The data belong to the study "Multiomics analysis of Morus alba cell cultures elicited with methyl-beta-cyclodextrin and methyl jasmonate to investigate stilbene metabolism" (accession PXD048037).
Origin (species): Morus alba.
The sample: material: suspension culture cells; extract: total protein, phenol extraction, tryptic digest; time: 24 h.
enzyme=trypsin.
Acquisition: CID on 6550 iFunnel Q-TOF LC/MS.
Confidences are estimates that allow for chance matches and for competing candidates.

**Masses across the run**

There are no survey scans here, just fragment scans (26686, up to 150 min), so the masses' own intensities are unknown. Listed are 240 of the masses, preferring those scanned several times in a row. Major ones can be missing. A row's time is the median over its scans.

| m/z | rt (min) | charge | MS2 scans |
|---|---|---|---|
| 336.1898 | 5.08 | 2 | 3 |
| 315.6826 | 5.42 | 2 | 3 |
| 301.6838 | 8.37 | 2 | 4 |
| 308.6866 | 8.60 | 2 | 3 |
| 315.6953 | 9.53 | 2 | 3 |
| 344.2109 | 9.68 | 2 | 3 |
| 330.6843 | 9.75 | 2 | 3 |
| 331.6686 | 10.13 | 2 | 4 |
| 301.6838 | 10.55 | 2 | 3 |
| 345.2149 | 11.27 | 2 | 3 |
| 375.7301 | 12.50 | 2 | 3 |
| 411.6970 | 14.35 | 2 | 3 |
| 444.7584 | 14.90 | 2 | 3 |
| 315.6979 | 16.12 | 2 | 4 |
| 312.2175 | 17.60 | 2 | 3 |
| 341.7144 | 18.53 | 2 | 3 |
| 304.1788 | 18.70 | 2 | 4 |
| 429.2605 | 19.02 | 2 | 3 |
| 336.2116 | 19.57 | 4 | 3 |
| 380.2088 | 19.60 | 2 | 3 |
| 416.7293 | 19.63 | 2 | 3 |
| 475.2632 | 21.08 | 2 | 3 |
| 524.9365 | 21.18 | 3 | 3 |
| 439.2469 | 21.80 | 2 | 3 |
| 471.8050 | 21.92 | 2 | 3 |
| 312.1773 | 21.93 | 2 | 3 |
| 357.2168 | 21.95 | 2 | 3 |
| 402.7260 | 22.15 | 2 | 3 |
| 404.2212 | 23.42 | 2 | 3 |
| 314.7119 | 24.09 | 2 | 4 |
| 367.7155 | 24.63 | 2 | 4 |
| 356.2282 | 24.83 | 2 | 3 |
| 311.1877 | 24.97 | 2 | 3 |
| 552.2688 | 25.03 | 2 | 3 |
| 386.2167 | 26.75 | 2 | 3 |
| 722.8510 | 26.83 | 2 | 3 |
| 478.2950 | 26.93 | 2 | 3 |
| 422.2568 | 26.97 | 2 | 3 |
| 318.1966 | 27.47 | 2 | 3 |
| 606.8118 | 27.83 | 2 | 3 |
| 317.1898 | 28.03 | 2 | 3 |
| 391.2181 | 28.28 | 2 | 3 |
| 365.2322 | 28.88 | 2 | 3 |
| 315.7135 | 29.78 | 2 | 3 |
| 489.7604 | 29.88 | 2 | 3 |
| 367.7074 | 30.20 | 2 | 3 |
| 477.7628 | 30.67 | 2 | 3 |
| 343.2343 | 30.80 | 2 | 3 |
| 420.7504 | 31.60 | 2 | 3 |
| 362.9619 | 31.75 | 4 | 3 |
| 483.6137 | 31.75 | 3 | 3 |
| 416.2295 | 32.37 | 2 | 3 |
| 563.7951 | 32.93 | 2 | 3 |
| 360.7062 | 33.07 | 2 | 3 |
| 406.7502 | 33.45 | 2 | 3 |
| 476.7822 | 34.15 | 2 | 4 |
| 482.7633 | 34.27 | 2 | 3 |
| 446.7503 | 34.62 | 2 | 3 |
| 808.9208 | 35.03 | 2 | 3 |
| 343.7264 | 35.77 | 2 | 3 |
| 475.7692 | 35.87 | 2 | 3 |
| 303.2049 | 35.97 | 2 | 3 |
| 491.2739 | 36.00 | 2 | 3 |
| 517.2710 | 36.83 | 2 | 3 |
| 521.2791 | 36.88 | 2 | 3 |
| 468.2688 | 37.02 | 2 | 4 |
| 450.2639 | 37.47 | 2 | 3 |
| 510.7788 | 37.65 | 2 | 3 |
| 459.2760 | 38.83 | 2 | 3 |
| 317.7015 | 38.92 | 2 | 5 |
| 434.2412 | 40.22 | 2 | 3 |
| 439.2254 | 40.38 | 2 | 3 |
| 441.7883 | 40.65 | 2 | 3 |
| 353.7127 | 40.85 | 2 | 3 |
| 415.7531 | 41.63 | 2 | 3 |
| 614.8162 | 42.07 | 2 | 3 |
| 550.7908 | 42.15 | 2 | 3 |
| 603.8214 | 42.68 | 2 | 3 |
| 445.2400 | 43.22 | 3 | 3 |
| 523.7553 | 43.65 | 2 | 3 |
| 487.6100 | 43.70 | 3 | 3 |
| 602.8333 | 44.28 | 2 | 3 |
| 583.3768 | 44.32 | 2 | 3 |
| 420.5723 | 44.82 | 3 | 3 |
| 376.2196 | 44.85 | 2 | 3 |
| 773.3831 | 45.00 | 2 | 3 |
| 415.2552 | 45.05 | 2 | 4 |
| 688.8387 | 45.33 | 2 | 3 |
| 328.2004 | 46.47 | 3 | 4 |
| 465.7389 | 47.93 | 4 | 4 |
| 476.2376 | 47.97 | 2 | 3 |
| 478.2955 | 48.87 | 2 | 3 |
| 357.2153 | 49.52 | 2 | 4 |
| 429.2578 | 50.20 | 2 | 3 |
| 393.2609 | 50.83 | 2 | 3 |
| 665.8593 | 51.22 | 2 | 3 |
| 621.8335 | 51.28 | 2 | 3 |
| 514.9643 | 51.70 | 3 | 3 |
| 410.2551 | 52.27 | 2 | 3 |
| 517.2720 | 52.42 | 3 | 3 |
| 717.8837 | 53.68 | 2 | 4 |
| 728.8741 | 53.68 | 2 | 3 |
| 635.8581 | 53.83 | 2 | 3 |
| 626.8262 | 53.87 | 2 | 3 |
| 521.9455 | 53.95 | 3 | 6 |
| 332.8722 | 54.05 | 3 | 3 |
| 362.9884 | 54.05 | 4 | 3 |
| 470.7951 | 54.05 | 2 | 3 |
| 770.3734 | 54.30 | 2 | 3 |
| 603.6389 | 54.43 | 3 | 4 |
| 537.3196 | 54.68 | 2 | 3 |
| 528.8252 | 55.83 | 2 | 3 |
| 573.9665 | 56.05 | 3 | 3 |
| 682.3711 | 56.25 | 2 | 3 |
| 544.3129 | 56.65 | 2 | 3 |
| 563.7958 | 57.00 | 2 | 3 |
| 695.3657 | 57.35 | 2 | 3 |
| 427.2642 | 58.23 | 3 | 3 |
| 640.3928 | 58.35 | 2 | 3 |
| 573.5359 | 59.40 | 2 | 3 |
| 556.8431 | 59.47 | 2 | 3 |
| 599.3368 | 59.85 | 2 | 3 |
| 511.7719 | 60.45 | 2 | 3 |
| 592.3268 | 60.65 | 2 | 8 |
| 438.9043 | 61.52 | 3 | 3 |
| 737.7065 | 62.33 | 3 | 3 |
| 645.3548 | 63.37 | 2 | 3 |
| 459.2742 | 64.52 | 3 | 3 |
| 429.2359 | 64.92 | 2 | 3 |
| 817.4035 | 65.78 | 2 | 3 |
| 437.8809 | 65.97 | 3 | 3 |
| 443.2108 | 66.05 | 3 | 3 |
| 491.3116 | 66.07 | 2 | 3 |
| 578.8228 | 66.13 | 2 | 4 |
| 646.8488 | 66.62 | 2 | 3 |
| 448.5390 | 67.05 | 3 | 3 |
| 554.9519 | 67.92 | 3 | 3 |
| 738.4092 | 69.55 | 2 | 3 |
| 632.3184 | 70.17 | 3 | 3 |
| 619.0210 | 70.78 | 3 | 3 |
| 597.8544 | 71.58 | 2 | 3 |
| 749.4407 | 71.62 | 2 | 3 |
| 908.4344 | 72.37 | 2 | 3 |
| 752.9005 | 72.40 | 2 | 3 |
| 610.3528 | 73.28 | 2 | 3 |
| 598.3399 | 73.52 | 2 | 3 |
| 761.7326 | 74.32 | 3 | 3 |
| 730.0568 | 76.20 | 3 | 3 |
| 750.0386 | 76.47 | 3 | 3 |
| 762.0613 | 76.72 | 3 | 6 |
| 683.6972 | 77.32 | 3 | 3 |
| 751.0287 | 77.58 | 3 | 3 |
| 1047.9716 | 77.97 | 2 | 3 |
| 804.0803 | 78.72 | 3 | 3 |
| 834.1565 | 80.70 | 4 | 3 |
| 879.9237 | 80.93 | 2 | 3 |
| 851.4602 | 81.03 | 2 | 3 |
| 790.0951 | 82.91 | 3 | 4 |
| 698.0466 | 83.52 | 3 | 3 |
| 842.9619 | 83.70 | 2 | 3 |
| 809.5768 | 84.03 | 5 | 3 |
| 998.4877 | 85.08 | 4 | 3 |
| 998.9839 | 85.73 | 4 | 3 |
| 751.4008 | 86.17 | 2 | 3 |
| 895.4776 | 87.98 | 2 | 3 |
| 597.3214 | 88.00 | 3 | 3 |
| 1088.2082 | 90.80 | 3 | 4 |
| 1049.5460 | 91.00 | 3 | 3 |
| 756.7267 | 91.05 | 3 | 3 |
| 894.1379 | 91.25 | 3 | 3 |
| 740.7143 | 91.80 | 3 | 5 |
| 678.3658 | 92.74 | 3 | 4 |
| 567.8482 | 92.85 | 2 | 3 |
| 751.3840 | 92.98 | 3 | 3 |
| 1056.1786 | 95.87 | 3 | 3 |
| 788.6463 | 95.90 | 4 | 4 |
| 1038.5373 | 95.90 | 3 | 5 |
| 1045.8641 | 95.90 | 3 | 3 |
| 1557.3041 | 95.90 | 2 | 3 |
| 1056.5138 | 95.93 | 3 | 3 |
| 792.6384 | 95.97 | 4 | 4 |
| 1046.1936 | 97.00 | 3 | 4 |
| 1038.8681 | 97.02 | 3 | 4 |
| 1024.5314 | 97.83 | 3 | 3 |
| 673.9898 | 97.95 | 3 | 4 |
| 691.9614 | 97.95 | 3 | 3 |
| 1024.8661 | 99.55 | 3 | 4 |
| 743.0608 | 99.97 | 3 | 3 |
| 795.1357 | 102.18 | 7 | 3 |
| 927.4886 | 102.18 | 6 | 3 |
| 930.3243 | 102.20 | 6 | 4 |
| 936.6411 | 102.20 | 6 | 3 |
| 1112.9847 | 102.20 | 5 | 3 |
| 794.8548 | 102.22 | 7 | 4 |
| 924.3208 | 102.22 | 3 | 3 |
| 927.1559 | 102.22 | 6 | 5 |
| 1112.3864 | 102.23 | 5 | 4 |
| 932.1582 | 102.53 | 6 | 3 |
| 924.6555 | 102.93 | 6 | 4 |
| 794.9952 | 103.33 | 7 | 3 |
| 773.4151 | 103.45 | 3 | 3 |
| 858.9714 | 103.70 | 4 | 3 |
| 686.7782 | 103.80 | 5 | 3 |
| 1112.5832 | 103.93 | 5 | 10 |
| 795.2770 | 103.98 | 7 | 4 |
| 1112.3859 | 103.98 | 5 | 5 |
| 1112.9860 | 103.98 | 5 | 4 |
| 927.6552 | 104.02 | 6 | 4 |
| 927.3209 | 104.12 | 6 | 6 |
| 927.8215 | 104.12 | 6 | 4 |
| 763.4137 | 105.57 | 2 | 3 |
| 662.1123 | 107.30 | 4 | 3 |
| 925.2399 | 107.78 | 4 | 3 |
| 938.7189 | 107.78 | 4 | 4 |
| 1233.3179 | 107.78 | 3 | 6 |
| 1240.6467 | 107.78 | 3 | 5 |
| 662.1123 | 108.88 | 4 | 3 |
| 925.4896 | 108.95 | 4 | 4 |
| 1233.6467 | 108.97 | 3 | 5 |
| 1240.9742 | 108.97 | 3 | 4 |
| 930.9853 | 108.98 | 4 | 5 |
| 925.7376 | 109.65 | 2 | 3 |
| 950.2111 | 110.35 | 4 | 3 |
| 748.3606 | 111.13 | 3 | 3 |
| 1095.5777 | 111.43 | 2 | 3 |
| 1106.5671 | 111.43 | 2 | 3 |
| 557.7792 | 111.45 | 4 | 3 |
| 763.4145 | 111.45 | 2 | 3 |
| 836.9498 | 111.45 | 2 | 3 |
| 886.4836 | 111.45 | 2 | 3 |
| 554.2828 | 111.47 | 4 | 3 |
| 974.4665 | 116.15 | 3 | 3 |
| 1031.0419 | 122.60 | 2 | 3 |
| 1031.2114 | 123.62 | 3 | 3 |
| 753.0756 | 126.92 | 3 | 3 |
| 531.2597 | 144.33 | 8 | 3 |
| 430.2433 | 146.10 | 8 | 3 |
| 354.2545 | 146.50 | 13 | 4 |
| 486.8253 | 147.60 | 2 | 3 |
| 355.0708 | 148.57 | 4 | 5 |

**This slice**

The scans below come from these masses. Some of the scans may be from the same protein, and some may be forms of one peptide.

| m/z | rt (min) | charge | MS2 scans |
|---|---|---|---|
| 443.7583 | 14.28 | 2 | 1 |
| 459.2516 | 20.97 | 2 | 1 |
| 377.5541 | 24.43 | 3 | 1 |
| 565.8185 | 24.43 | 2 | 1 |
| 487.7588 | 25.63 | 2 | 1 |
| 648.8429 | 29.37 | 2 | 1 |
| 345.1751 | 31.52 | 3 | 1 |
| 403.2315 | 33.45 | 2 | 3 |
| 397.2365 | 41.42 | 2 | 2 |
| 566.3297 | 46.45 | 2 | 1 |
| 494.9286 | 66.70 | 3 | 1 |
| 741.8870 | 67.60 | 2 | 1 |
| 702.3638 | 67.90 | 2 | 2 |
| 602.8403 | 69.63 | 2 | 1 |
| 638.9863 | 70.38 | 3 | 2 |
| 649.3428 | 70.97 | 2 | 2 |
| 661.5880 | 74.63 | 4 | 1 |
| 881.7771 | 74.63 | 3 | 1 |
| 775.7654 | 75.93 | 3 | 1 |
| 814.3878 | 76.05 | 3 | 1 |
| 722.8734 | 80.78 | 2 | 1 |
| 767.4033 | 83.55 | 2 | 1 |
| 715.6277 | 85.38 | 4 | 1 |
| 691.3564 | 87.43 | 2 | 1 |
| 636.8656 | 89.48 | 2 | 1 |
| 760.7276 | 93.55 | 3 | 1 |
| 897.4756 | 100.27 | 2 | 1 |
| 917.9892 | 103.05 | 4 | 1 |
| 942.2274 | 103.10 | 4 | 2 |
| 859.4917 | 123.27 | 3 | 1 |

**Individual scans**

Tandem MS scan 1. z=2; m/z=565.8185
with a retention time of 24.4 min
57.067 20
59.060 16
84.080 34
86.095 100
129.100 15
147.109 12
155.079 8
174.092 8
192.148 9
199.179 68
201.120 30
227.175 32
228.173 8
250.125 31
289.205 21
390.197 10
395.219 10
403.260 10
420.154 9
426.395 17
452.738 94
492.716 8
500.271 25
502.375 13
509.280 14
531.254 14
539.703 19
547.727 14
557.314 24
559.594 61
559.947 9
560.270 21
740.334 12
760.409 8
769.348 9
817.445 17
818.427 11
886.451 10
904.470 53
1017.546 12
Peak labels:
  403.26 y3 +QKK
  760.41 y6 +ELD
  817.45 y7 +G
  904.47 y8 +S
  452.74 y8(2+)
  1017.55 y9 +I
  509.28 y9(2+)
  227.18 b2 +LI
  500.27 b5 +SGE
  129.10 y1-H2O
  886.45 y8-H2O
  199.18 a2
  557.31 parent-NH3(2+)
  201.12 internal IS
  84.08 Imm-K-NH3
  86.10 Imm-L/I
Assignment: LISGELDQKK
How sure: 0.90
Not ruled out: none
Source protein: Calreticulin (L484_004111, W9RAX3, Morus notabilis)

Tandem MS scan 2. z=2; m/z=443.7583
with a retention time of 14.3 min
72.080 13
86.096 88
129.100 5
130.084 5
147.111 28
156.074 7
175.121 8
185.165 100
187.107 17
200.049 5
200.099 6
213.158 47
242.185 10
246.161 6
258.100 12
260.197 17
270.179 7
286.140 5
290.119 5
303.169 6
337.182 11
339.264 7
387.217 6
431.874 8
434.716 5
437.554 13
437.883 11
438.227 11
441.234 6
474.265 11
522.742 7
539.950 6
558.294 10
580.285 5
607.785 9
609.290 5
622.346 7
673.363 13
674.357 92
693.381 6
Peak labels:
  175.12 y1 +R
  674.36 y7
  387.22 y8(2+) +V
  213.16 b2 +LV
  270.18 b3 +G
  185.17 a2
  242.19 a3
  72.08 Imm-V
  86.10 Imm-L/I
Assignment: LVGGSQAVR
How sure: 0.85
Not ruled out: none
Source protein: Mitochondrial import inner membrane translocase subunit TIM17-2 (L484_006999, W9SV38, Morus notabilis)

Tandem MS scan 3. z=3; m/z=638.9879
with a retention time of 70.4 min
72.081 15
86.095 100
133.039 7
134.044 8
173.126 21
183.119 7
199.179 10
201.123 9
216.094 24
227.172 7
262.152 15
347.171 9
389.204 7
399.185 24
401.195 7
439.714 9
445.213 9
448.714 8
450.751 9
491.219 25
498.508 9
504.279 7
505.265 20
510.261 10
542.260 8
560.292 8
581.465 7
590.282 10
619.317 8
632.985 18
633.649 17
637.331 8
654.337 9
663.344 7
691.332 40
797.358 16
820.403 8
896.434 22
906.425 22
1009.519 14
Peak labels:
  262.15 y2 +SR
  491.22 y4 +ND
  590.28 y5 +V
  691.33 y6 +T
  906.43 y8 +SQ
  510.26 y9(2+) +L
  201.12 b2 +SL
  637.33 b6
  797.36 b7 +C(+57.02)
  399.19 b7(2+)
  896.43 b8 +V
  448.71 b8(2+)
  1009.52 b9 +L
  505.27 b9(2+)
  401.20 y7-H2O(2+)
  445.21 y8-NH3(2+)
  619.32 b6-H2O
  439.71 b8-H2O(2+)
  173.13 a2
  632.99 parent-H2O(3+)
  72.08 Imm-V
  86.10 Imm-L/I
Assignment: SLHDALC(+57.02)VLSQTVNDSR
How sure: 0.99
Not ruled out: none
Source protein: CCT-beta (L484_011662, W9S424, Morus notabilis)

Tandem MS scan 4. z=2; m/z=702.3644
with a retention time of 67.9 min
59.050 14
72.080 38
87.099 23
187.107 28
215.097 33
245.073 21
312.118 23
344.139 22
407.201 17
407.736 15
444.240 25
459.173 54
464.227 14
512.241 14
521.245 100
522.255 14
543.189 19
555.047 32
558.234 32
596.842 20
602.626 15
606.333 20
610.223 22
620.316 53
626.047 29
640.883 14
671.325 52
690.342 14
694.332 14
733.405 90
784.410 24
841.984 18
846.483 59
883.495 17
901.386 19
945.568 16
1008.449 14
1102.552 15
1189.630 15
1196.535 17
Peak labels:
  407.20 y3 +MTR
  464.23 y4 +G
  521.25 y5 +G
  620.32 y6 +V
  733.41 y7 +L
  846.48 y8 +L
  945.57 y9 +V
  1189.63 y11 +DE
  459.17 b4
  558.23 b5 +V
  671.33 b6 +L
  784.41 b7 +L
  312.12 b3-H2O
  187.11 a2
  72.08 Imm-V
Assignment: DVDEVLLVGGMTR
How sure: 0.99
Not ruled out: none
Source protein: Heat shock 70 kDa protein, mitochondrial (L484_014800, W9SKK5, Morus notabilis)

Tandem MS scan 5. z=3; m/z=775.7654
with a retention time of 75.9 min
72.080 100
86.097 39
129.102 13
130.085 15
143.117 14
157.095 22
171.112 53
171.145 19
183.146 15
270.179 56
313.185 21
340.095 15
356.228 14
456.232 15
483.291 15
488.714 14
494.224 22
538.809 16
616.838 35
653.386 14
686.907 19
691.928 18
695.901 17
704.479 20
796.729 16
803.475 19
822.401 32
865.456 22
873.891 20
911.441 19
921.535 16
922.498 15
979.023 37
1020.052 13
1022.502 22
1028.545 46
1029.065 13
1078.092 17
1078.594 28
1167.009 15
Peak labels:
  494.22 y4
  822.40 y7 +TIN
  1022.50 y9 +SI
  616.84 y11(2+) +PI
  865.46 y16(2+)
  979.02 y18(2+) +NL
  1028.55 y19(2+) +V
  1078.09 y20(2+) +V
  171.11 b2 +VA
  270.18 b3 +V
  483.29 b5 +VN
  695.90 b14(2+)
  129.10 y1-H2O
  130.09 y1-NH3
  1020.05 y19-NH3(2+)
  538.81 b11-NH3(2+)
  686.91 b14-H2O(2+)
  143.12 a2
  313.19 internal VVN
  356.23 internal NLK
  72.08 Imm-V
  86.10 Imm-L/I
  1078.59 y20(2+) iso1
Assignment: VAVVNLKPGQSPISITINEMSK
How sure: 0.90
Not ruled out: none
Source protein: Heat shock 70 kDa protein 17 (L484_017703, W9SM97, Morus notabilis)

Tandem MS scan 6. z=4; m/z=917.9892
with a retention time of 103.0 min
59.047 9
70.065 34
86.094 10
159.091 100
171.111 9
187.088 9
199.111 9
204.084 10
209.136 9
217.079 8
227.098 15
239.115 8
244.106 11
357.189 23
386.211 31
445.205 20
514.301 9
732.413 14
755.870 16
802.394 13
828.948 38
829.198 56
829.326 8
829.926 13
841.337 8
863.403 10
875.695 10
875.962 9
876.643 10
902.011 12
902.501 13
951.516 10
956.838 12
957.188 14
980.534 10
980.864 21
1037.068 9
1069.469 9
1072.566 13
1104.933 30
Peak labels:
  386.21 y4
  514.30 y5 +K
  732.41 y13(2+)
  902.01 y16(2+) +PEI
  1037.07 y20(2+)
  956.84 y27(3+)
  980.53 y28(3+) +A
  1072.57 y30(3+) +EF
  1104.93 y31(3+) +P
  171.11 b2 +LG
  357.19 b3 +W
  244.11 internal GW
  445.21 internal PEFA
  70.07 Imm-P
  86.09 Imm-L/I
  159.09 Imm-W
  980.86 y28(3+) iso1
Assignment: LGWPEFAPYDAIHVGAAAPEIPQQLIEQLKPGGR
How sure: 0.90
Not ruled out: none
Source protein: protein-L-isoaspartate(D-aspartate) O-methyltransferase (L484_018948, W9RSM5, Morus notabilis)

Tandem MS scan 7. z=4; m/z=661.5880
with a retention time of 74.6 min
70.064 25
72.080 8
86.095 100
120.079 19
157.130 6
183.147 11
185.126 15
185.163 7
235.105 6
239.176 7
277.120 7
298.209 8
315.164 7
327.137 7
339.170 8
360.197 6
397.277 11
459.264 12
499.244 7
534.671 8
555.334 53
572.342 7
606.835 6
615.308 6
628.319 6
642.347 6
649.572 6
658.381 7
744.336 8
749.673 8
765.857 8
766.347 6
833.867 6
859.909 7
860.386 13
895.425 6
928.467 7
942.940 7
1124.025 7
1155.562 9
Peak labels:
  765.86 y13(2+)
  859.91 y15(2+) +ST
  895.43 y16(2+) +A
  1124.03 y21(2+)
  749.67 y21(3+)
  185.13 b2 +LA
  298.21 b3 +L
  397.28 b4 +V
  555.33 b6 +TG
  942.94 y17-H2O(2+)
  157.13 a2
  315.16 internal VTGG
  70.06 Imm-P
  72.08 Imm-V
  86.10 Imm-L/I
  120.08 Imm-F
Assignment: LALVTGGEIASTFDNPESVKLGHC(+57.02)K
How sure: 0.90
Not ruled out: none
Source protein: CCT-beta (L484_011662, W9S424, Morus notabilis)

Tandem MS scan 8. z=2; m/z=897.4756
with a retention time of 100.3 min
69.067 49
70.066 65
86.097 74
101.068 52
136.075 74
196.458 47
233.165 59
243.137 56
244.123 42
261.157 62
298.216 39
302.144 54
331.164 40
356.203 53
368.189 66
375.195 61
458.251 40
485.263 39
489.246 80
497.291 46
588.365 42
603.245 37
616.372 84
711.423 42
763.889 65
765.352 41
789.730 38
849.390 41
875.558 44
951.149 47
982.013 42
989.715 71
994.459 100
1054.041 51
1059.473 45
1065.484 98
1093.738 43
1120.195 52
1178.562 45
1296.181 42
Peak labels:
  375.20 y3 +AER
  489.25 y4 +N
  994.46 y8
  1065.48 y9 +A
  1178.56 y10 +I
  261.16 b2 +LF
  616.37 b5 +LEL
  485.26 b4-H2O
  233.17 a2
  86.10 Imm-L/I
  136.08 Imm-Y
Assignment: LFLELIANDIYNAER
How sure: 0.90
Not ruled out: none
Source protein: UDP-glucose 4-epimerase (L484_010554, W9SZ80, Morus notabilis)

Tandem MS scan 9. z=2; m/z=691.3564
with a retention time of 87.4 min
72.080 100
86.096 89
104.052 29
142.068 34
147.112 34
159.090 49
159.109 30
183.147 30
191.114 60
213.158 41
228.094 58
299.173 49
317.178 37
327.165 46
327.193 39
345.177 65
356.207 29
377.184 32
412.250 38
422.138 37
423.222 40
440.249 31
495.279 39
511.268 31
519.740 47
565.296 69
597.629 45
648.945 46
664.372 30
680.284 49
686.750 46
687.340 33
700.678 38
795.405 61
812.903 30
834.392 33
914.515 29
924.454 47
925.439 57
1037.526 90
Peak labels:
  147.11 y1 +K
  423.22 y3 +FE
  565.30 y5 +AA
  664.37 y6 +V
  795.41 y7 +M
  924.45 y8 +E
  1037.53 y9 +L
  345.18 b4
  228.09 b3-H2O
  327.17 b4-H2O
  440.25 b5-H2O
  317.18 a4
  213.16 internal VL
  72.08 Imm-V
  86.10 Imm-L/I
  104.05 Imm-M
Assignment: GTSVLEMVAAFEK
How sure: 0.99
Not ruled out: none
Source protein: UDP-glucose 4-epimerase (L484_010554, W9SZ80, Morus notabilis)

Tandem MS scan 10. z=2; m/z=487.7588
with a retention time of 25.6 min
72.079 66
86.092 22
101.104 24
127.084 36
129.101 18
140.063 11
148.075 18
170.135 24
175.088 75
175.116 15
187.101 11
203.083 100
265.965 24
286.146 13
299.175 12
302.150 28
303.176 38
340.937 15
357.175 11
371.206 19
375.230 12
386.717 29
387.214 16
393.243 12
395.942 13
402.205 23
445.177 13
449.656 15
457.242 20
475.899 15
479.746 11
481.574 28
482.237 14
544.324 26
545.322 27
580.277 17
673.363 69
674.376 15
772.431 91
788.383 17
Peak labels:
  175.12 y1 +R
  303.18 y2 +Q
  544.32 y4 +QL
  673.36 y5 +E
  772.43 y6 +V
  386.72 y6(2+)
  203.08 b2 +AM
  302.15 b3 +V
  286.15 y2-NH3
  175.09 a2
  357.18 internal VEQ
  72.08 Imm-V
Assignment: AMVEQLQR
How sure: 0.99
Not ruled out: none
Source protein: protein-L-isoaspartate(D-aspartate) O-methyltransferase (L484_018948, W9RSM5, Morus notabilis)

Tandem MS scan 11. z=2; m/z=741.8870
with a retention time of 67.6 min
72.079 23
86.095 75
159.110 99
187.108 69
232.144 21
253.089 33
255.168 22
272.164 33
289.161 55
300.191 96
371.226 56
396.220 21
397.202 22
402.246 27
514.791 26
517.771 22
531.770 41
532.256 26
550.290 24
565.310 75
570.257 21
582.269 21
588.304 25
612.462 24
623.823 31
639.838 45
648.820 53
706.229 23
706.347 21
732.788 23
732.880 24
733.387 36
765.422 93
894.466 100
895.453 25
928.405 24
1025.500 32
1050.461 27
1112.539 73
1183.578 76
Peak labels:
  289.16 y2 +NR
  402.25 y3 +L
  565.31 y4 +Y
  765.42 y6 +TV
  894.47 y7 +E
  1025.50 y8 +M
  1112.54 y9 +S
  1183.58 y10 +A
  187.11 b2 +SV
  300.19 b3 +L
  371.23 b4 +A
  639.84 y11-H2O(2+)
  159.11 a2
  732.88 parent-H2O(2+)
  72.08 Imm-V
  86.10 Imm-L/I
  733.39 parent-H2O(2+) iso1
Assignment: SVLASMETVYLNR
How sure: 0.99
Not ruled out: none
Source protein: 2-oxoadipate dioxygenase/decarboxylase (L484_021088, W9R1L8, Morus notabilis)

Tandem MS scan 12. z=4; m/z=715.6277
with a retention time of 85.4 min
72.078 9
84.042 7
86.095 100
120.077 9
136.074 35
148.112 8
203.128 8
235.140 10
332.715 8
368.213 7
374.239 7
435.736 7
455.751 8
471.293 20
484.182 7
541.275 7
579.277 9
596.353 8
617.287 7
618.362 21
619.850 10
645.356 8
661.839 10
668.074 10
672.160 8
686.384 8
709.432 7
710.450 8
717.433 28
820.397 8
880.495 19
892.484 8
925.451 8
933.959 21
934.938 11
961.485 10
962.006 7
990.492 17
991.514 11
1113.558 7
Peak labels:
  374.24 y3 +NLK
  471.29 y4 +P
  618.36 y5 +F
  717.43 y6 +V
  880.50 y7 +Y
  961.49 y16(2+)
  596.35 b5
  709.43 b6 +I
  933.96 b16(2+)
  990.49 b17(2+) +L
  368.21 b3-H2O
  925.45 b16-NH3(2+)
  72.08 Imm-V
  86.10 Imm-L/I
  136.07 Imm-Y
Assignment: WKAPLIDNPDFKDDPNLYVFPNLK
How sure: 0.90
Not ruled out: none
Source protein: Calreticulin (L484_004111, W9RAX3, Morus notabilis)

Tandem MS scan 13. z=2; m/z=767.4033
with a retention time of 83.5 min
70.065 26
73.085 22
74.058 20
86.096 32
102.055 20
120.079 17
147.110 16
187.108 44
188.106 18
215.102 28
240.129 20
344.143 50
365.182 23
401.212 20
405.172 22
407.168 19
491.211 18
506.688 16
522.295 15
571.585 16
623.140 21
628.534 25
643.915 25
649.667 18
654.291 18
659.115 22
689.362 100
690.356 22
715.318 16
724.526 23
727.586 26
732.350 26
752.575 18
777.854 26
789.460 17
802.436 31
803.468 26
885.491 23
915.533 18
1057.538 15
Peak labels:
  147.11 y1 +K
  365.18 y3 +MS
  689.36 y6 +PIN
  802.44 y7 +I
  915.53 y8 +L
  522.30 y9(2+) +Q
  215.10 b2 +DV
  344.14 b3 +E
  491.21 b4 +F
  732.35 b6 +QL
  715.32 b6-NH3
  187.11 a2
  405.17 internal EFQ
  70.07 Imm-P
  86.10 Imm-L/I
  102.06 Imm-E
  120.08 Imm-F
Assignment: DVEFQLIPINMSK
How sure: 0.99
Not ruled out: none
Source protein: glutathione transferase (L484_011651, W9RF77, Morus notabilis)

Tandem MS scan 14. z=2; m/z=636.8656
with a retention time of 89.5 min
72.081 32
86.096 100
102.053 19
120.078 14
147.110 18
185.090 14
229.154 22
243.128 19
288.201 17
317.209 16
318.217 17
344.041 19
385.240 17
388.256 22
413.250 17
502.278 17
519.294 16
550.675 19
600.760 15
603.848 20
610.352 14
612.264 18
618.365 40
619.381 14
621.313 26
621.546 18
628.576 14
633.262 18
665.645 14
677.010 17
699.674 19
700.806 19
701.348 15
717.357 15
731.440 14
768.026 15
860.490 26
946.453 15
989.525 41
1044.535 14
Peak labels:
  388.26 y4
  519.29 y5 +M
  618.37 y6 +V
  731.44 y7 +L
  860.49 y8 +E
  989.53 y9 +E
  502.28 y5-NH3
  72.08 Imm-V
  86.10 Imm-L/I
  102.05 Imm-E
Assignment: LGLEELVMAGLK
How sure: 0.99
Not ruled out: none
Source protein: Homoserine kinase (L484_013723, W9QLK0, Morus notabilis)

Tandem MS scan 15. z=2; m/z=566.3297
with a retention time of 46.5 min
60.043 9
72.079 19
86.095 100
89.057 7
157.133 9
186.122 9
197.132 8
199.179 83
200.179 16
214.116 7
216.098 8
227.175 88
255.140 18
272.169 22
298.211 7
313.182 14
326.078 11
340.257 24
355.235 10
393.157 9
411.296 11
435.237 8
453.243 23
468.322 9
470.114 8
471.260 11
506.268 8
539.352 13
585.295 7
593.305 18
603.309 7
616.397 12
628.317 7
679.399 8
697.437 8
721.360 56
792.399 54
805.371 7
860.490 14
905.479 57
Peak labels:
  272.17 y2 +PR
  435.24 y3 +Y
  506.27 y4 +A
  593.31 y5 +S
  721.36 y7 +GA
  792.40 y8 +A
  905.48 y9 +I
  453.24 y9(2+)
  227.18 b2 +LI
  340.26 b3 +I
  411.30 b4 +A
  468.32 b5 +G
  539.35 b6 +A
  697.44 b8 +SA
  860.49 b9 +Y
  255.14 y2-NH3
  199.18 a2
  216.10 internal GAS
  298.21 internal IIA
  355.24 internal IIAG
  60.04 Imm-S
  86.10 Imm-L/I
Assignment: LIIAGASAYPR
How sure: 0.99
Not ruled out: none
Source protein: Serine hydroxymethyltransferase (L484_004124, W9SNS7, Morus notabilis)

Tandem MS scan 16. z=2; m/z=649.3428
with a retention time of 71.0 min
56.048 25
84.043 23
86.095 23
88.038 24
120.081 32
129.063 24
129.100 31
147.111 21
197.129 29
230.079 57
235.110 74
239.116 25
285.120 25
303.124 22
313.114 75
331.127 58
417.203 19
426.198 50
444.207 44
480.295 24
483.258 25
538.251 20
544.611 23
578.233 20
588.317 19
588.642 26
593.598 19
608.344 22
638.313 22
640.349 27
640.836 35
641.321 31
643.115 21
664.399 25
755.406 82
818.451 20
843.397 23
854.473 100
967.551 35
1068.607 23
Peak labels:
  147.11 y1 +K
  608.34 y5
  755.41 y6 +F
  854.47 y7 +V
  967.55 y8 +L
  1068.61 y9 +T
  230.08 b2 +DN
  331.13 b3 +T
  444.21 b4 +L
  129.10 y1-H2O
  313.11 b3-H2O
  426.20 b4-H2O
  88.04 a1
  640.35 parent-H2O(2+)
  640.84 parent-NH3(2+)
  84.04 Imm-Q-NH3
  86.10 Imm-L/I
  120.08 Imm-F
Assignment: DNTLVFQFSVK
How sure: 0.99
Not ruled out: none
Source protein: Calreticulin (L484_004111, W9RAX3, Morus notabilis)

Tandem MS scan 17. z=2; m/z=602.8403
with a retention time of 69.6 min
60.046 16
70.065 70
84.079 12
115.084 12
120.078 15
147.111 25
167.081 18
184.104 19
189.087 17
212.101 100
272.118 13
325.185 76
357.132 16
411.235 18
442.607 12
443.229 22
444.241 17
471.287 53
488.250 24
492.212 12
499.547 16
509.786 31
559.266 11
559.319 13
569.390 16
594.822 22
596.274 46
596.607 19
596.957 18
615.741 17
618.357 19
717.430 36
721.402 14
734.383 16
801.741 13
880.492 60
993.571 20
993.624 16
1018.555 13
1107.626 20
Compared with scan 12, the neutral mass is about 1654.82 Da lighter. Recurring here: that scan's y4, y5, y6 and y7.
Peak labels:
  147.11 y1 +K
  471.29 y4 +PNL
  618.36 y5 +F
  717.43 y6 +V
  880.49 y7 +Y
  993.57 y8 +L
  1107.63 y9 +N
  212.10 b2 +PN
  325.19 b3 +L
  488.25 b4 +Y
  734.38 b6 +VF
  184.10 a2
  70.07 Imm-P
  84.08 Imm-K-NH3
  120.08 Imm-F
Assignment: PNLYVFPNLK
How sure: 0.99
Not ruled out: none
Source protein: Calreticulin (L484_004111, W9RAX3, Morus notabilis)

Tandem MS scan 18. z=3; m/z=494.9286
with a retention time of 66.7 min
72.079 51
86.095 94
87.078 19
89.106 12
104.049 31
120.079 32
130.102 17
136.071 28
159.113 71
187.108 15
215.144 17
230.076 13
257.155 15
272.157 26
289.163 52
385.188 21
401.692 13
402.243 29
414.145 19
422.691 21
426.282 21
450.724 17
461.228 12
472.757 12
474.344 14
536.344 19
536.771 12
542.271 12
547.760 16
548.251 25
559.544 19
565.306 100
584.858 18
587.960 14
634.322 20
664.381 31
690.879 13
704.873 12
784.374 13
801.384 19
The same neutral mass as scan 11, at another charge. Shared peaks include that scan's b2, y2, y3 and y4.
Peak labels:
  289.16 y2 +NR
  402.24 y3 +L
  565.31 y4 +Y
  664.38 y5 +V
  187.11 b2 +SV
  547.76 y9-H2O(2+)
  548.25 y9-NH3(2+)
  801.38 b8-H2O
  159.11 a2
  72.08 Imm-V
  86.10 Imm-L/I
Assignment: SVLASMETVYLNR
How sure: 0.90
Not ruled out: none
Source protein: 2-oxoadipate dioxygenase/decarboxylase (L484_021088, W9R1L8, Morus notabilis)

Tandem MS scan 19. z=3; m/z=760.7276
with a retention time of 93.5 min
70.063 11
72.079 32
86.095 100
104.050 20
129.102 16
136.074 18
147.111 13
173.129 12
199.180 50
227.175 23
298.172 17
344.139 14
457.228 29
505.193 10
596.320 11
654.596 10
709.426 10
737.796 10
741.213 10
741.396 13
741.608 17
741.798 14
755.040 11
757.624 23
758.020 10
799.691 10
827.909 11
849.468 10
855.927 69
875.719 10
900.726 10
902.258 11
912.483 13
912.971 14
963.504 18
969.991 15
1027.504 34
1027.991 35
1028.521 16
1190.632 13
Peak labels:
  147.11 y1 +K
  849.47 y7
  963.50 y9 +GG
  1190.63 y12 +GAV
  855.93 y18(2+)
  912.48 y19(2+) +I
  969.99 y20(2+) +D
  1027.50 y21(2+) +D
  227.18 b2 +IL
  457.23 b4 +DD
  129.10 y1-H2O
  199.18 a2
  755.04 parent-NH3(3+)
  72.08 Imm-V
  86.10 Imm-L/I
  104.05 Imm-M
Assignment: ILDDIGGAFGMGAVGGSAFHFLK
How sure: 0.90
Not ruled out: none
Source protein: Mitochondrial import inner membrane translocase subunit TIM17-2 (L484_006999, W9SV38, Morus notabilis)

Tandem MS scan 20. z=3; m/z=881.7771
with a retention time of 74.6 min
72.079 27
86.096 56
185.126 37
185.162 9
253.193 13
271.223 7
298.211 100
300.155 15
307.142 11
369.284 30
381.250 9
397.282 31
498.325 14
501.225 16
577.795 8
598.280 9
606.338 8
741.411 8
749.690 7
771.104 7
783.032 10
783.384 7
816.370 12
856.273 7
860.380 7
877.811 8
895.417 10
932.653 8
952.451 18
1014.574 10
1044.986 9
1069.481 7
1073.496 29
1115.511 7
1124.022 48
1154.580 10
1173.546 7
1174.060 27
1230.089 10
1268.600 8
The same neutral mass as scan 7, in a different charge state and at about the same time. Shared peaks include that scan's b2, b3, b4, y16(2+) and y21(2+).
Peak labels:
  307.14 y2 +C(+57.02)K
  501.23 y4 +GH
  1154.58 y10
  577.80 y10(2+)
  1268.60 y11 +N
  816.37 y14(2+) +TFD
  895.42 y16(2+) +AS
  1044.99 y19(2+) +GEI
  1073.50 y20(2+) +G
  1124.02 y21(2+) +T
  1173.55 y22(2+) +V
  1230.09 y23(2+) +L
  185.13 b2 +LA
  298.21 b3 +L
  397.28 b4 +V
  498.33 b5 +T
  741.41 b8 +GGE
  1115.51 y21-NH3(2+)
  369.28 a4
  72.08 Imm-V
  86.10 Imm-L/I
Assignment: LALVTGGEIASTFDNPESVKLGHC(+57.02)K
How sure: 0.90
Not ruled out: none
Source protein: CCT-beta (L484_011662, W9S424, Morus notabilis)

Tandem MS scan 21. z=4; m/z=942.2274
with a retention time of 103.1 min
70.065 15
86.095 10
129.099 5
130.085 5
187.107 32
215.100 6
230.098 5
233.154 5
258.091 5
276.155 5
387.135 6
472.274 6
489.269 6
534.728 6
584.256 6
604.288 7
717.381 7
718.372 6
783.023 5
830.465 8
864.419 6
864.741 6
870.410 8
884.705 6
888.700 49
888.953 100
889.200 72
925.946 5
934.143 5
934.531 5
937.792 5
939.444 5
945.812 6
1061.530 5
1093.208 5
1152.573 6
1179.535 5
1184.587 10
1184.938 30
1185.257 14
Peak labels:
  276.16 y2 +EK
  489.27 y4 +NV
  604.29 y5 +D
  717.38 y6 +I
  830.47 y7 +L
  472.27 y8(2+) +I
  1184.59 y30(3+)
  888.70 y30(4+)
  215.10 b2 +DV
  1093.21 b28(3+)
  130.09 y1-NH3
  187.11 a2
  387.14 internal PC(+57.02)E
  70.07 Imm-P
  86.10 Imm-L/I
  888.95 y30(4+) iso1
  889.20 y30(4+) iso2
Assignment: DVPC(+57.02)ETDQLSHVYTFILRPDATYTILIDNVEK
How sure: 0.60
Not ruled out: none
Source protein: Calreticulin (L484_004111, W9RAX3, Morus notabilis), if the peptide is right

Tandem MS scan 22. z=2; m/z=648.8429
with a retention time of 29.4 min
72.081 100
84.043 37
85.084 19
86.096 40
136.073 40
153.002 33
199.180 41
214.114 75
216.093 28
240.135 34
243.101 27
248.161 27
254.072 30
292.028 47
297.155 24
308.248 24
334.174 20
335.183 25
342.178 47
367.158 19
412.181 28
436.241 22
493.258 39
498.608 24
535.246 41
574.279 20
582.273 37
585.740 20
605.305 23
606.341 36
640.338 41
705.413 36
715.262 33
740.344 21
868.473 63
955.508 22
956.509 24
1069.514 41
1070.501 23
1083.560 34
Peak labels:
  248.16 y2 +TK
  436.24 y4 +TS
  493.26 y5 +G
  606.34 y6 +I
  705.41 y7 +V
  868.47 y8 +Y
  955.51 y9 +S
  1083.56 y10 +Q
  214.11 b2 +VN
  342.18 b3 +Q
  412.18 b4-NH3
  640.34 parent-NH3(2+)
  72.08 Imm-V
  84.04 Imm-Q-NH3
  86.10 Imm-L/I
  956.51 y9 iso1
Assignment: VNQSYVIGTSTK
How sure: 0.99
Not ruled out: none
Source protein: 60S ribosomal protein L6 (L484_028056, W9SWB4, Morus notabilis)

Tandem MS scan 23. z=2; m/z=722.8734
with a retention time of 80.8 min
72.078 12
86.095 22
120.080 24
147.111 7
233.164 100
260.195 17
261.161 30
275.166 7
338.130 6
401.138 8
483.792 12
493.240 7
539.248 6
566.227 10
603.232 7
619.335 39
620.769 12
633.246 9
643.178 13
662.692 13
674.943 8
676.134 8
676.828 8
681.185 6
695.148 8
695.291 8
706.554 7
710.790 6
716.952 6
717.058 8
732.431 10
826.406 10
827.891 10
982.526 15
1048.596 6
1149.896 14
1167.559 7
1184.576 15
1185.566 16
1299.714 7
Peak labels:
  147.11 y1 +K
  260.20 y2 +I
  619.34 y5 +PFD
  732.43 y6 +L
  982.53 y8 +SY
  1184.58 y10 +DS
  261.16 b2 +FI
  826.41 b7
  1185.57 b10 +PFD
  1167.56 y10-NH3
  695.29 b6-H2O
  233.16 a2
  86.10 Imm-L/I
  120.08 Imm-F
Assignment: FIDSSYLPFDIK
How sure: 0.99
Not ruled out: none
Source protein: Heat shock 70 kDa protein 17 (L484_017703, W9SM97, Morus notabilis)

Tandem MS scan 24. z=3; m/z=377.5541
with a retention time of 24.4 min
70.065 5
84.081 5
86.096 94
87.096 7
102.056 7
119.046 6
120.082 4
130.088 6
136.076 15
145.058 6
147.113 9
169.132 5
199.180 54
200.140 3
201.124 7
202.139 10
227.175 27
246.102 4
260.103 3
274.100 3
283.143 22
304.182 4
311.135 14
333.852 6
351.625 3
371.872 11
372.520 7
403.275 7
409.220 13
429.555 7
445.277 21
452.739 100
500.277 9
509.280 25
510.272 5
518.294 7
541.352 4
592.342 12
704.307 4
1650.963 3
The same neutral mass as scan 1, at another charge and at about the same time. The peaks in common include scan 1's b2, b5, y8(2+) and y9(2+).
Peak labels:
  147.11 y1 +K
  202.14 y3(2+) +QK
  518.29 y4 +D
  409.22 y7(2+) +GEL
  452.74 y8(2+) +S
  509.28 y9(2+) +I
  227.18 b2 +LI
  500.28 b5 +SGE
  130.09 y1-NH3
  199.18 a2
  371.87 parent-NH3(3+)
  201.12 internal IS
  84.08 Imm-K-NH3
  86.10 Imm-L/I
  102.06 Imm-E
Assignment: LISGELDQKK
How sure: 0.99
Not ruled out: none
Source protein: Calreticulin (L484_004111, W9RAX3, Morus notabilis)

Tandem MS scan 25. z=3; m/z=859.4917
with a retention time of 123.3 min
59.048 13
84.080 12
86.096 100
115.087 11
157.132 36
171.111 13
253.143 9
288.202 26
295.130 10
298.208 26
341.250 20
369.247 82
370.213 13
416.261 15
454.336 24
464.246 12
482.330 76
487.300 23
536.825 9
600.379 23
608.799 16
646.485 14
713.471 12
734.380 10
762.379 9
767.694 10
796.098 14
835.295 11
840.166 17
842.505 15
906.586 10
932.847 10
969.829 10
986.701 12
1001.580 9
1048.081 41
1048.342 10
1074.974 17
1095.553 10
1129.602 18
Peak labels:
  288.20 y2 +LR
  416.26 y3 +Q
  487.30 y4 +A
  600.38 y5 +I
  713.47 y6 +L
  842.51 y7 +E
  1129.60 y10 +ESA
  1048.08 y20(2+)
  298.21 b3 +ALL
  369.25 b4 +A
  482.33 b5 +I
  906.59 b9
  734.38 y14-NH3(2+)
  157.13 a2
  341.25 a4
  454.34 a5
  171.11 internal GL
  86.10 Imm-L/I
Assignment: ALLAIPTIIADNAGLESAELIAQLR
How sure: 0.90
Not ruled out: none
Source protein: a variant or close relative of CCT-beta (L484_011662, W9S424, Morus notabilis)

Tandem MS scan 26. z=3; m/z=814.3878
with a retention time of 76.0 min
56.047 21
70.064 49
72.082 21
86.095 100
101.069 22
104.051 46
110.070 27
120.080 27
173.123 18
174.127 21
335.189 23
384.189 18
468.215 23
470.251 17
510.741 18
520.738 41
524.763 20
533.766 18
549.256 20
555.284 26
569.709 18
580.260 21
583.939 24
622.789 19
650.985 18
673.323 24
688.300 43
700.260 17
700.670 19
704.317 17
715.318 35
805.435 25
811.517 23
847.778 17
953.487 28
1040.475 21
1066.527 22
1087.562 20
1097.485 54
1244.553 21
Peak labels:
  335.19 y3 +STK
  555.28 y5 +GY
  715.32 y6 +C(+57.02)
  1040.48 y9 +PDI
  520.74 y9(2+)
  1097.49 y10 +G
  549.26 y10(2+)
  1244.55 y11 +F
  622.79 y11(2+)
  688.30 y12(2+) +M
  1066.53 b10
  533.77 b10(2+)
  468.22 b9-H2O(2+)
  524.76 b10-H2O(2+)
  70.06 Imm-P
  86.10 Imm-L/I
  104.05 Imm-M
  120.08 Imm-F
Assignment: KFGGDTPYSIMFGPDIC(+57.02)GYSTK
How sure: 0.90
Not ruled out: none
Source protein: Calreticulin (L484_004111, W9RAX3, Morus notabilis)

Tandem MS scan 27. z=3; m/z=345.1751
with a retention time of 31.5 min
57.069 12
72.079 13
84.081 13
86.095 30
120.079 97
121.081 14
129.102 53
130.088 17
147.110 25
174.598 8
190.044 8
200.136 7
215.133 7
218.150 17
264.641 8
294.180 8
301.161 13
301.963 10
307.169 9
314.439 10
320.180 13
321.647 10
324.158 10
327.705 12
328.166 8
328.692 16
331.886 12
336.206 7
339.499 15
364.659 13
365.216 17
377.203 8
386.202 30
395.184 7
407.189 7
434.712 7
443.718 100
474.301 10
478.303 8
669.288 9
Peak labels:
  147.11 y1 +K
  218.15 y2 +A
  365.22 y3 +F
  264.64 y4(2+) +Y
  328.69 y5(2+) +K
  386.20 y6(2+) +D
  443.72 y7(2+) +D
  669.29 b5
  129.10 y1-H2O
  130.09 y1-NH3
  174.60 y3-NH3(2+)
  320.18 y5-NH3(2+)
  377.20 y6-H2O(2+)
  434.71 y7-H2O(2+)
  339.50 parent-NH3(3+)
  407.19 internal DKY
  84.08 Imm-K-NH3
  120.08 Imm-F
  121.08 Imm-F iso1
Assignment: FDDKYFAK
How sure: 0.90
Not ruled out: none
Source protein: 60S ribosomal protein L6 (L484_028056, W9SWB4, Morus notabilis)

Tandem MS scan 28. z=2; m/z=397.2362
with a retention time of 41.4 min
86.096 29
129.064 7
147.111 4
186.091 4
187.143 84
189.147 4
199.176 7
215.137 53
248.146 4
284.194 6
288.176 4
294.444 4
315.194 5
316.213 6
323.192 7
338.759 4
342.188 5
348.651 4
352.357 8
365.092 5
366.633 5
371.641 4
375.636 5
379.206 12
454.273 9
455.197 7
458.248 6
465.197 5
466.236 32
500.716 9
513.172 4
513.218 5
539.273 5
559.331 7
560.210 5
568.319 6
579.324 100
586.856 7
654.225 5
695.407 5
Peak labels:
  379.21 y3 +GFR
  466.24 y4 +S
  579.32 y5 +I
  215.14 b2 +TI
  454.27 b5-H2O
  187.14 a2
  86.10 Imm-L/I
Assignment: TIISGFR
How sure: 0.75
Not ruled out: none
Source protein: CCT-beta (L484_011662, W9S424, Morus notabilis), if the peptide is right

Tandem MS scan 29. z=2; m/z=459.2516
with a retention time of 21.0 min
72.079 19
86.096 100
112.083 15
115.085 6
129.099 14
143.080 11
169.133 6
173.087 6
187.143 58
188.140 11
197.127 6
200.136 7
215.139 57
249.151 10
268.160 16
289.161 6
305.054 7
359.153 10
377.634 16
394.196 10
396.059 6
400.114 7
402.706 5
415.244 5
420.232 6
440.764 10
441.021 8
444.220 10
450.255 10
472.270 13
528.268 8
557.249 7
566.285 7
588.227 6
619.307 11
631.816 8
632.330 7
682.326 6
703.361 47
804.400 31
Peak labels:
  632.33 y6
  703.36 y7 +A
  804.40 y8 +T
  402.71 y8(2+)
  215.14 b2 +IT
  394.20 y8-NH3(2+)
  197.13 b2-H2O
  187.14 a2
  115.09 internal AA-CO
  143.08 internal AA
  359.15 internal TAAD
  72.08 Imm-V
  86.10 Imm-L/I
Assignment: ITAADVEAK
How sure: 0.90
Not ruled out: none
Source protein: Dihydrolipoamide acetyltransferase component of pyruvate dehydrogenase complex (L484_016376, W9RW48, Morus notabilis)

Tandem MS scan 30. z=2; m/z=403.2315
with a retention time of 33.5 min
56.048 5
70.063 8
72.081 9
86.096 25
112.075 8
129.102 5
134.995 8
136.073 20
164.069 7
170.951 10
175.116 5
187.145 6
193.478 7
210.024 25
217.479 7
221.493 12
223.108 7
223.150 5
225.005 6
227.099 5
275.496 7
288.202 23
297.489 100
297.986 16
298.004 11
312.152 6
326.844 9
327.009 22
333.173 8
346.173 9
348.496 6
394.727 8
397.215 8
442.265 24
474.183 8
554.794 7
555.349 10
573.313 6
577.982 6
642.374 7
Peak labels:
  442.27 y4
  555.35 y5 +I
  642.37 y6 +S
  129.10 y1-H2O
  346.17 b3-H2O
  223.11 a2
  70.06 Imm-P
  86.10 Imm-L/I
  136.07 Imm-Y
Assignment: YSIPTPK
How sure: 0.90
Not ruled out: none
Source protein: Phosphate carrier protein (L484_008699, W9R8T3, Morus notabilis)

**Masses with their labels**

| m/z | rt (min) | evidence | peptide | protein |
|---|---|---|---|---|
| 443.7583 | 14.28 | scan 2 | LVGGSQAVR | Mitochondrial import inner membrane translocase subunit TIM17-2 (W9SV38) |
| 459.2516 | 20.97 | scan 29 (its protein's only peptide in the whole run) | ITAADVEAK | Dihydrolipoamide acetyltransferase component of pyruvate dehydrogenase complex (W9RW48) (rests on one peptide) |
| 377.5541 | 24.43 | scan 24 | LISGELDQKK | Calreticulin (W9RAX3) |
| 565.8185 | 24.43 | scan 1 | LISGELDQKK | Calreticulin (W9RAX3) |
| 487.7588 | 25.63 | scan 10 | AMVEQLQR | protein-L-isoaspartate(D-aspartate) O-methyltransferase (W9RSM5) |
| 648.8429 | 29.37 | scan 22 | VNQSYVIGTSTK | 60S ribosomal protein L6 (W9SWB4) |
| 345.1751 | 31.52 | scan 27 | FDDKYFAK | 60S ribosomal protein L6 (W9SWB4) |
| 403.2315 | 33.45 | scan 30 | YSIPTPK | Phosphate carrier protein (W9R8T3) |
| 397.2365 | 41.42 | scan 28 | TIISGFR (uncertain) | CCT-beta (W9S424), if the peptide is right |
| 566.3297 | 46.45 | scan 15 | LIIAGASAYPR | Serine hydroxymethyltransferase (W9SNS7) |
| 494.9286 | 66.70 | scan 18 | SVLASMETVYLNR | 2-oxoadipate dioxygenase/decarboxylase (W9R1L8) |
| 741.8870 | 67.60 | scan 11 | SVLASMETVYLNR | 2-oxoadipate dioxygenase/decarboxylase (W9R1L8) |
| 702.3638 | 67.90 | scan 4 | DVDEVLLVGGMTR | Heat shock 70 kDa protein, mitochondrial (W9SKK5) |
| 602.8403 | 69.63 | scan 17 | PNLYVFPNLK | Calreticulin (W9RAX3) |
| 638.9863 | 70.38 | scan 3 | SLHDALC(+57.02)VLSQTVNDSR | CCT-beta (W9S424) |
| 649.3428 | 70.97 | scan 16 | DNTLVFQFSVK | Calreticulin (W9RAX3) |
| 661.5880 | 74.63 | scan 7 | LALVTGGEIASTFDNPESVKLGHC(+57.02)K | CCT-beta (W9S424) |
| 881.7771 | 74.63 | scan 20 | LALVTGGEIASTFDNPESVKLGHC(+57.02)K | CCT-beta (W9S424) |
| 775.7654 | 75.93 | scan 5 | VAVVNLKPGQSPISITINEMSK | Heat shock 70 kDa protein 17 (W9SM97) |
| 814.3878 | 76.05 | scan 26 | KFGGDTPYSIMFGPDIC(+57.02)GYSTK | Calreticulin (W9RAX3) |
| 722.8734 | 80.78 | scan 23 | FIDSSYLPFDIK | Heat shock 70 kDa protein 17 (W9SM97) |
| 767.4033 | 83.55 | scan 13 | DVEFQLIPINMSK | glutathione transferase (W9RF77) |
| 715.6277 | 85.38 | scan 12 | WKAPLIDNPDFKDDPNLYVFPNLK | Calreticulin (W9RAX3) |
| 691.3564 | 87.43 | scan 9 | GTSVLEMVAAFEK | UDP-glucose 4-epimerase (W9SZ80) |
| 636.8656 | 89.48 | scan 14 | LGLEELVMAGLK | Homoserine kinase (W9QLK0) |
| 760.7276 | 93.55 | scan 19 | ILDDIGGAFGMGAVGGSAFHFLK | Mitochondrial import inner membrane translocase subunit TIM17-2 (W9SV38) |
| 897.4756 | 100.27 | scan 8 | LFLELIANDIYNAER | UDP-glucose 4-epimerase (W9SZ80) |
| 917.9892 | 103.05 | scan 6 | LGWPEFAPYDAIHVGAAAPEIPQQLIEQLKPGGR | protein-L-isoaspartate(D-aspartate) O-methyltransferase (W9RSM5) |
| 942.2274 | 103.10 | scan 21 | DVPC(+57.02)ETDQLSHVYTFILRPDATYTILIDNVEK (uncertain) | Calreticulin (W9RAX3), if the peptide is right |
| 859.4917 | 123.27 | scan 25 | ALLAIPTIIADNAGLESAELIAQLR | a variant or close relative of CCT-beta (W9S424) |

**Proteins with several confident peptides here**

- Scans 1, 12, 16, 17, 24 and 26: 5 peptides of Calreticulin (L484_004111, W9RAX3, Morus notabilis). These scans cover residues 94-104, 118-148 and 302-325 of its 438 residues. Scan 21 may belong here too.
- Scans 2 and 19: 2 peptides of Mitochondrial import inner membrane translocase subunit TIM17-2 (L484_006999, W9SV38, Morus notabilis). These scans cover residues 15-37 and 48-56 of its 233 residues.
- Scans 3, 7, 20 and 25: 3 peptides of CCT-beta (L484_011662, W9S424, Morus notabilis) or of its close relatives. Scan 28 may belong here too.
- Scans 5 and 23: 2 peptides of Heat shock 70 kDa protein 17 (L484_017703, W9SM97, Morus notabilis). These scans cover residues 38-59 and 108-119 of its 878 residues.
- Scans 6 and 10: 2 peptides of protein-L-isoaspartate(D-aspartate) O-methyltransferase (L484_018948, W9RSM5, Morus notabilis). These scans cover residues 164-171 and 300-333 of its 378 residues.
- Scans 8 and 9: 2 peptides of UDP-glucose 4-epimerase (L484_010554, W9SZ80, Morus notabilis). These scans cover residues 162-176 and 276-288 of its 350 residues.
- Scans 22 and 27: 2 peptides of 60S ribosomal protein L6 (L484_028056, W9SWB4, Morus notabilis). These scans cover residues 135-146 and 157-164 of its 234 residues.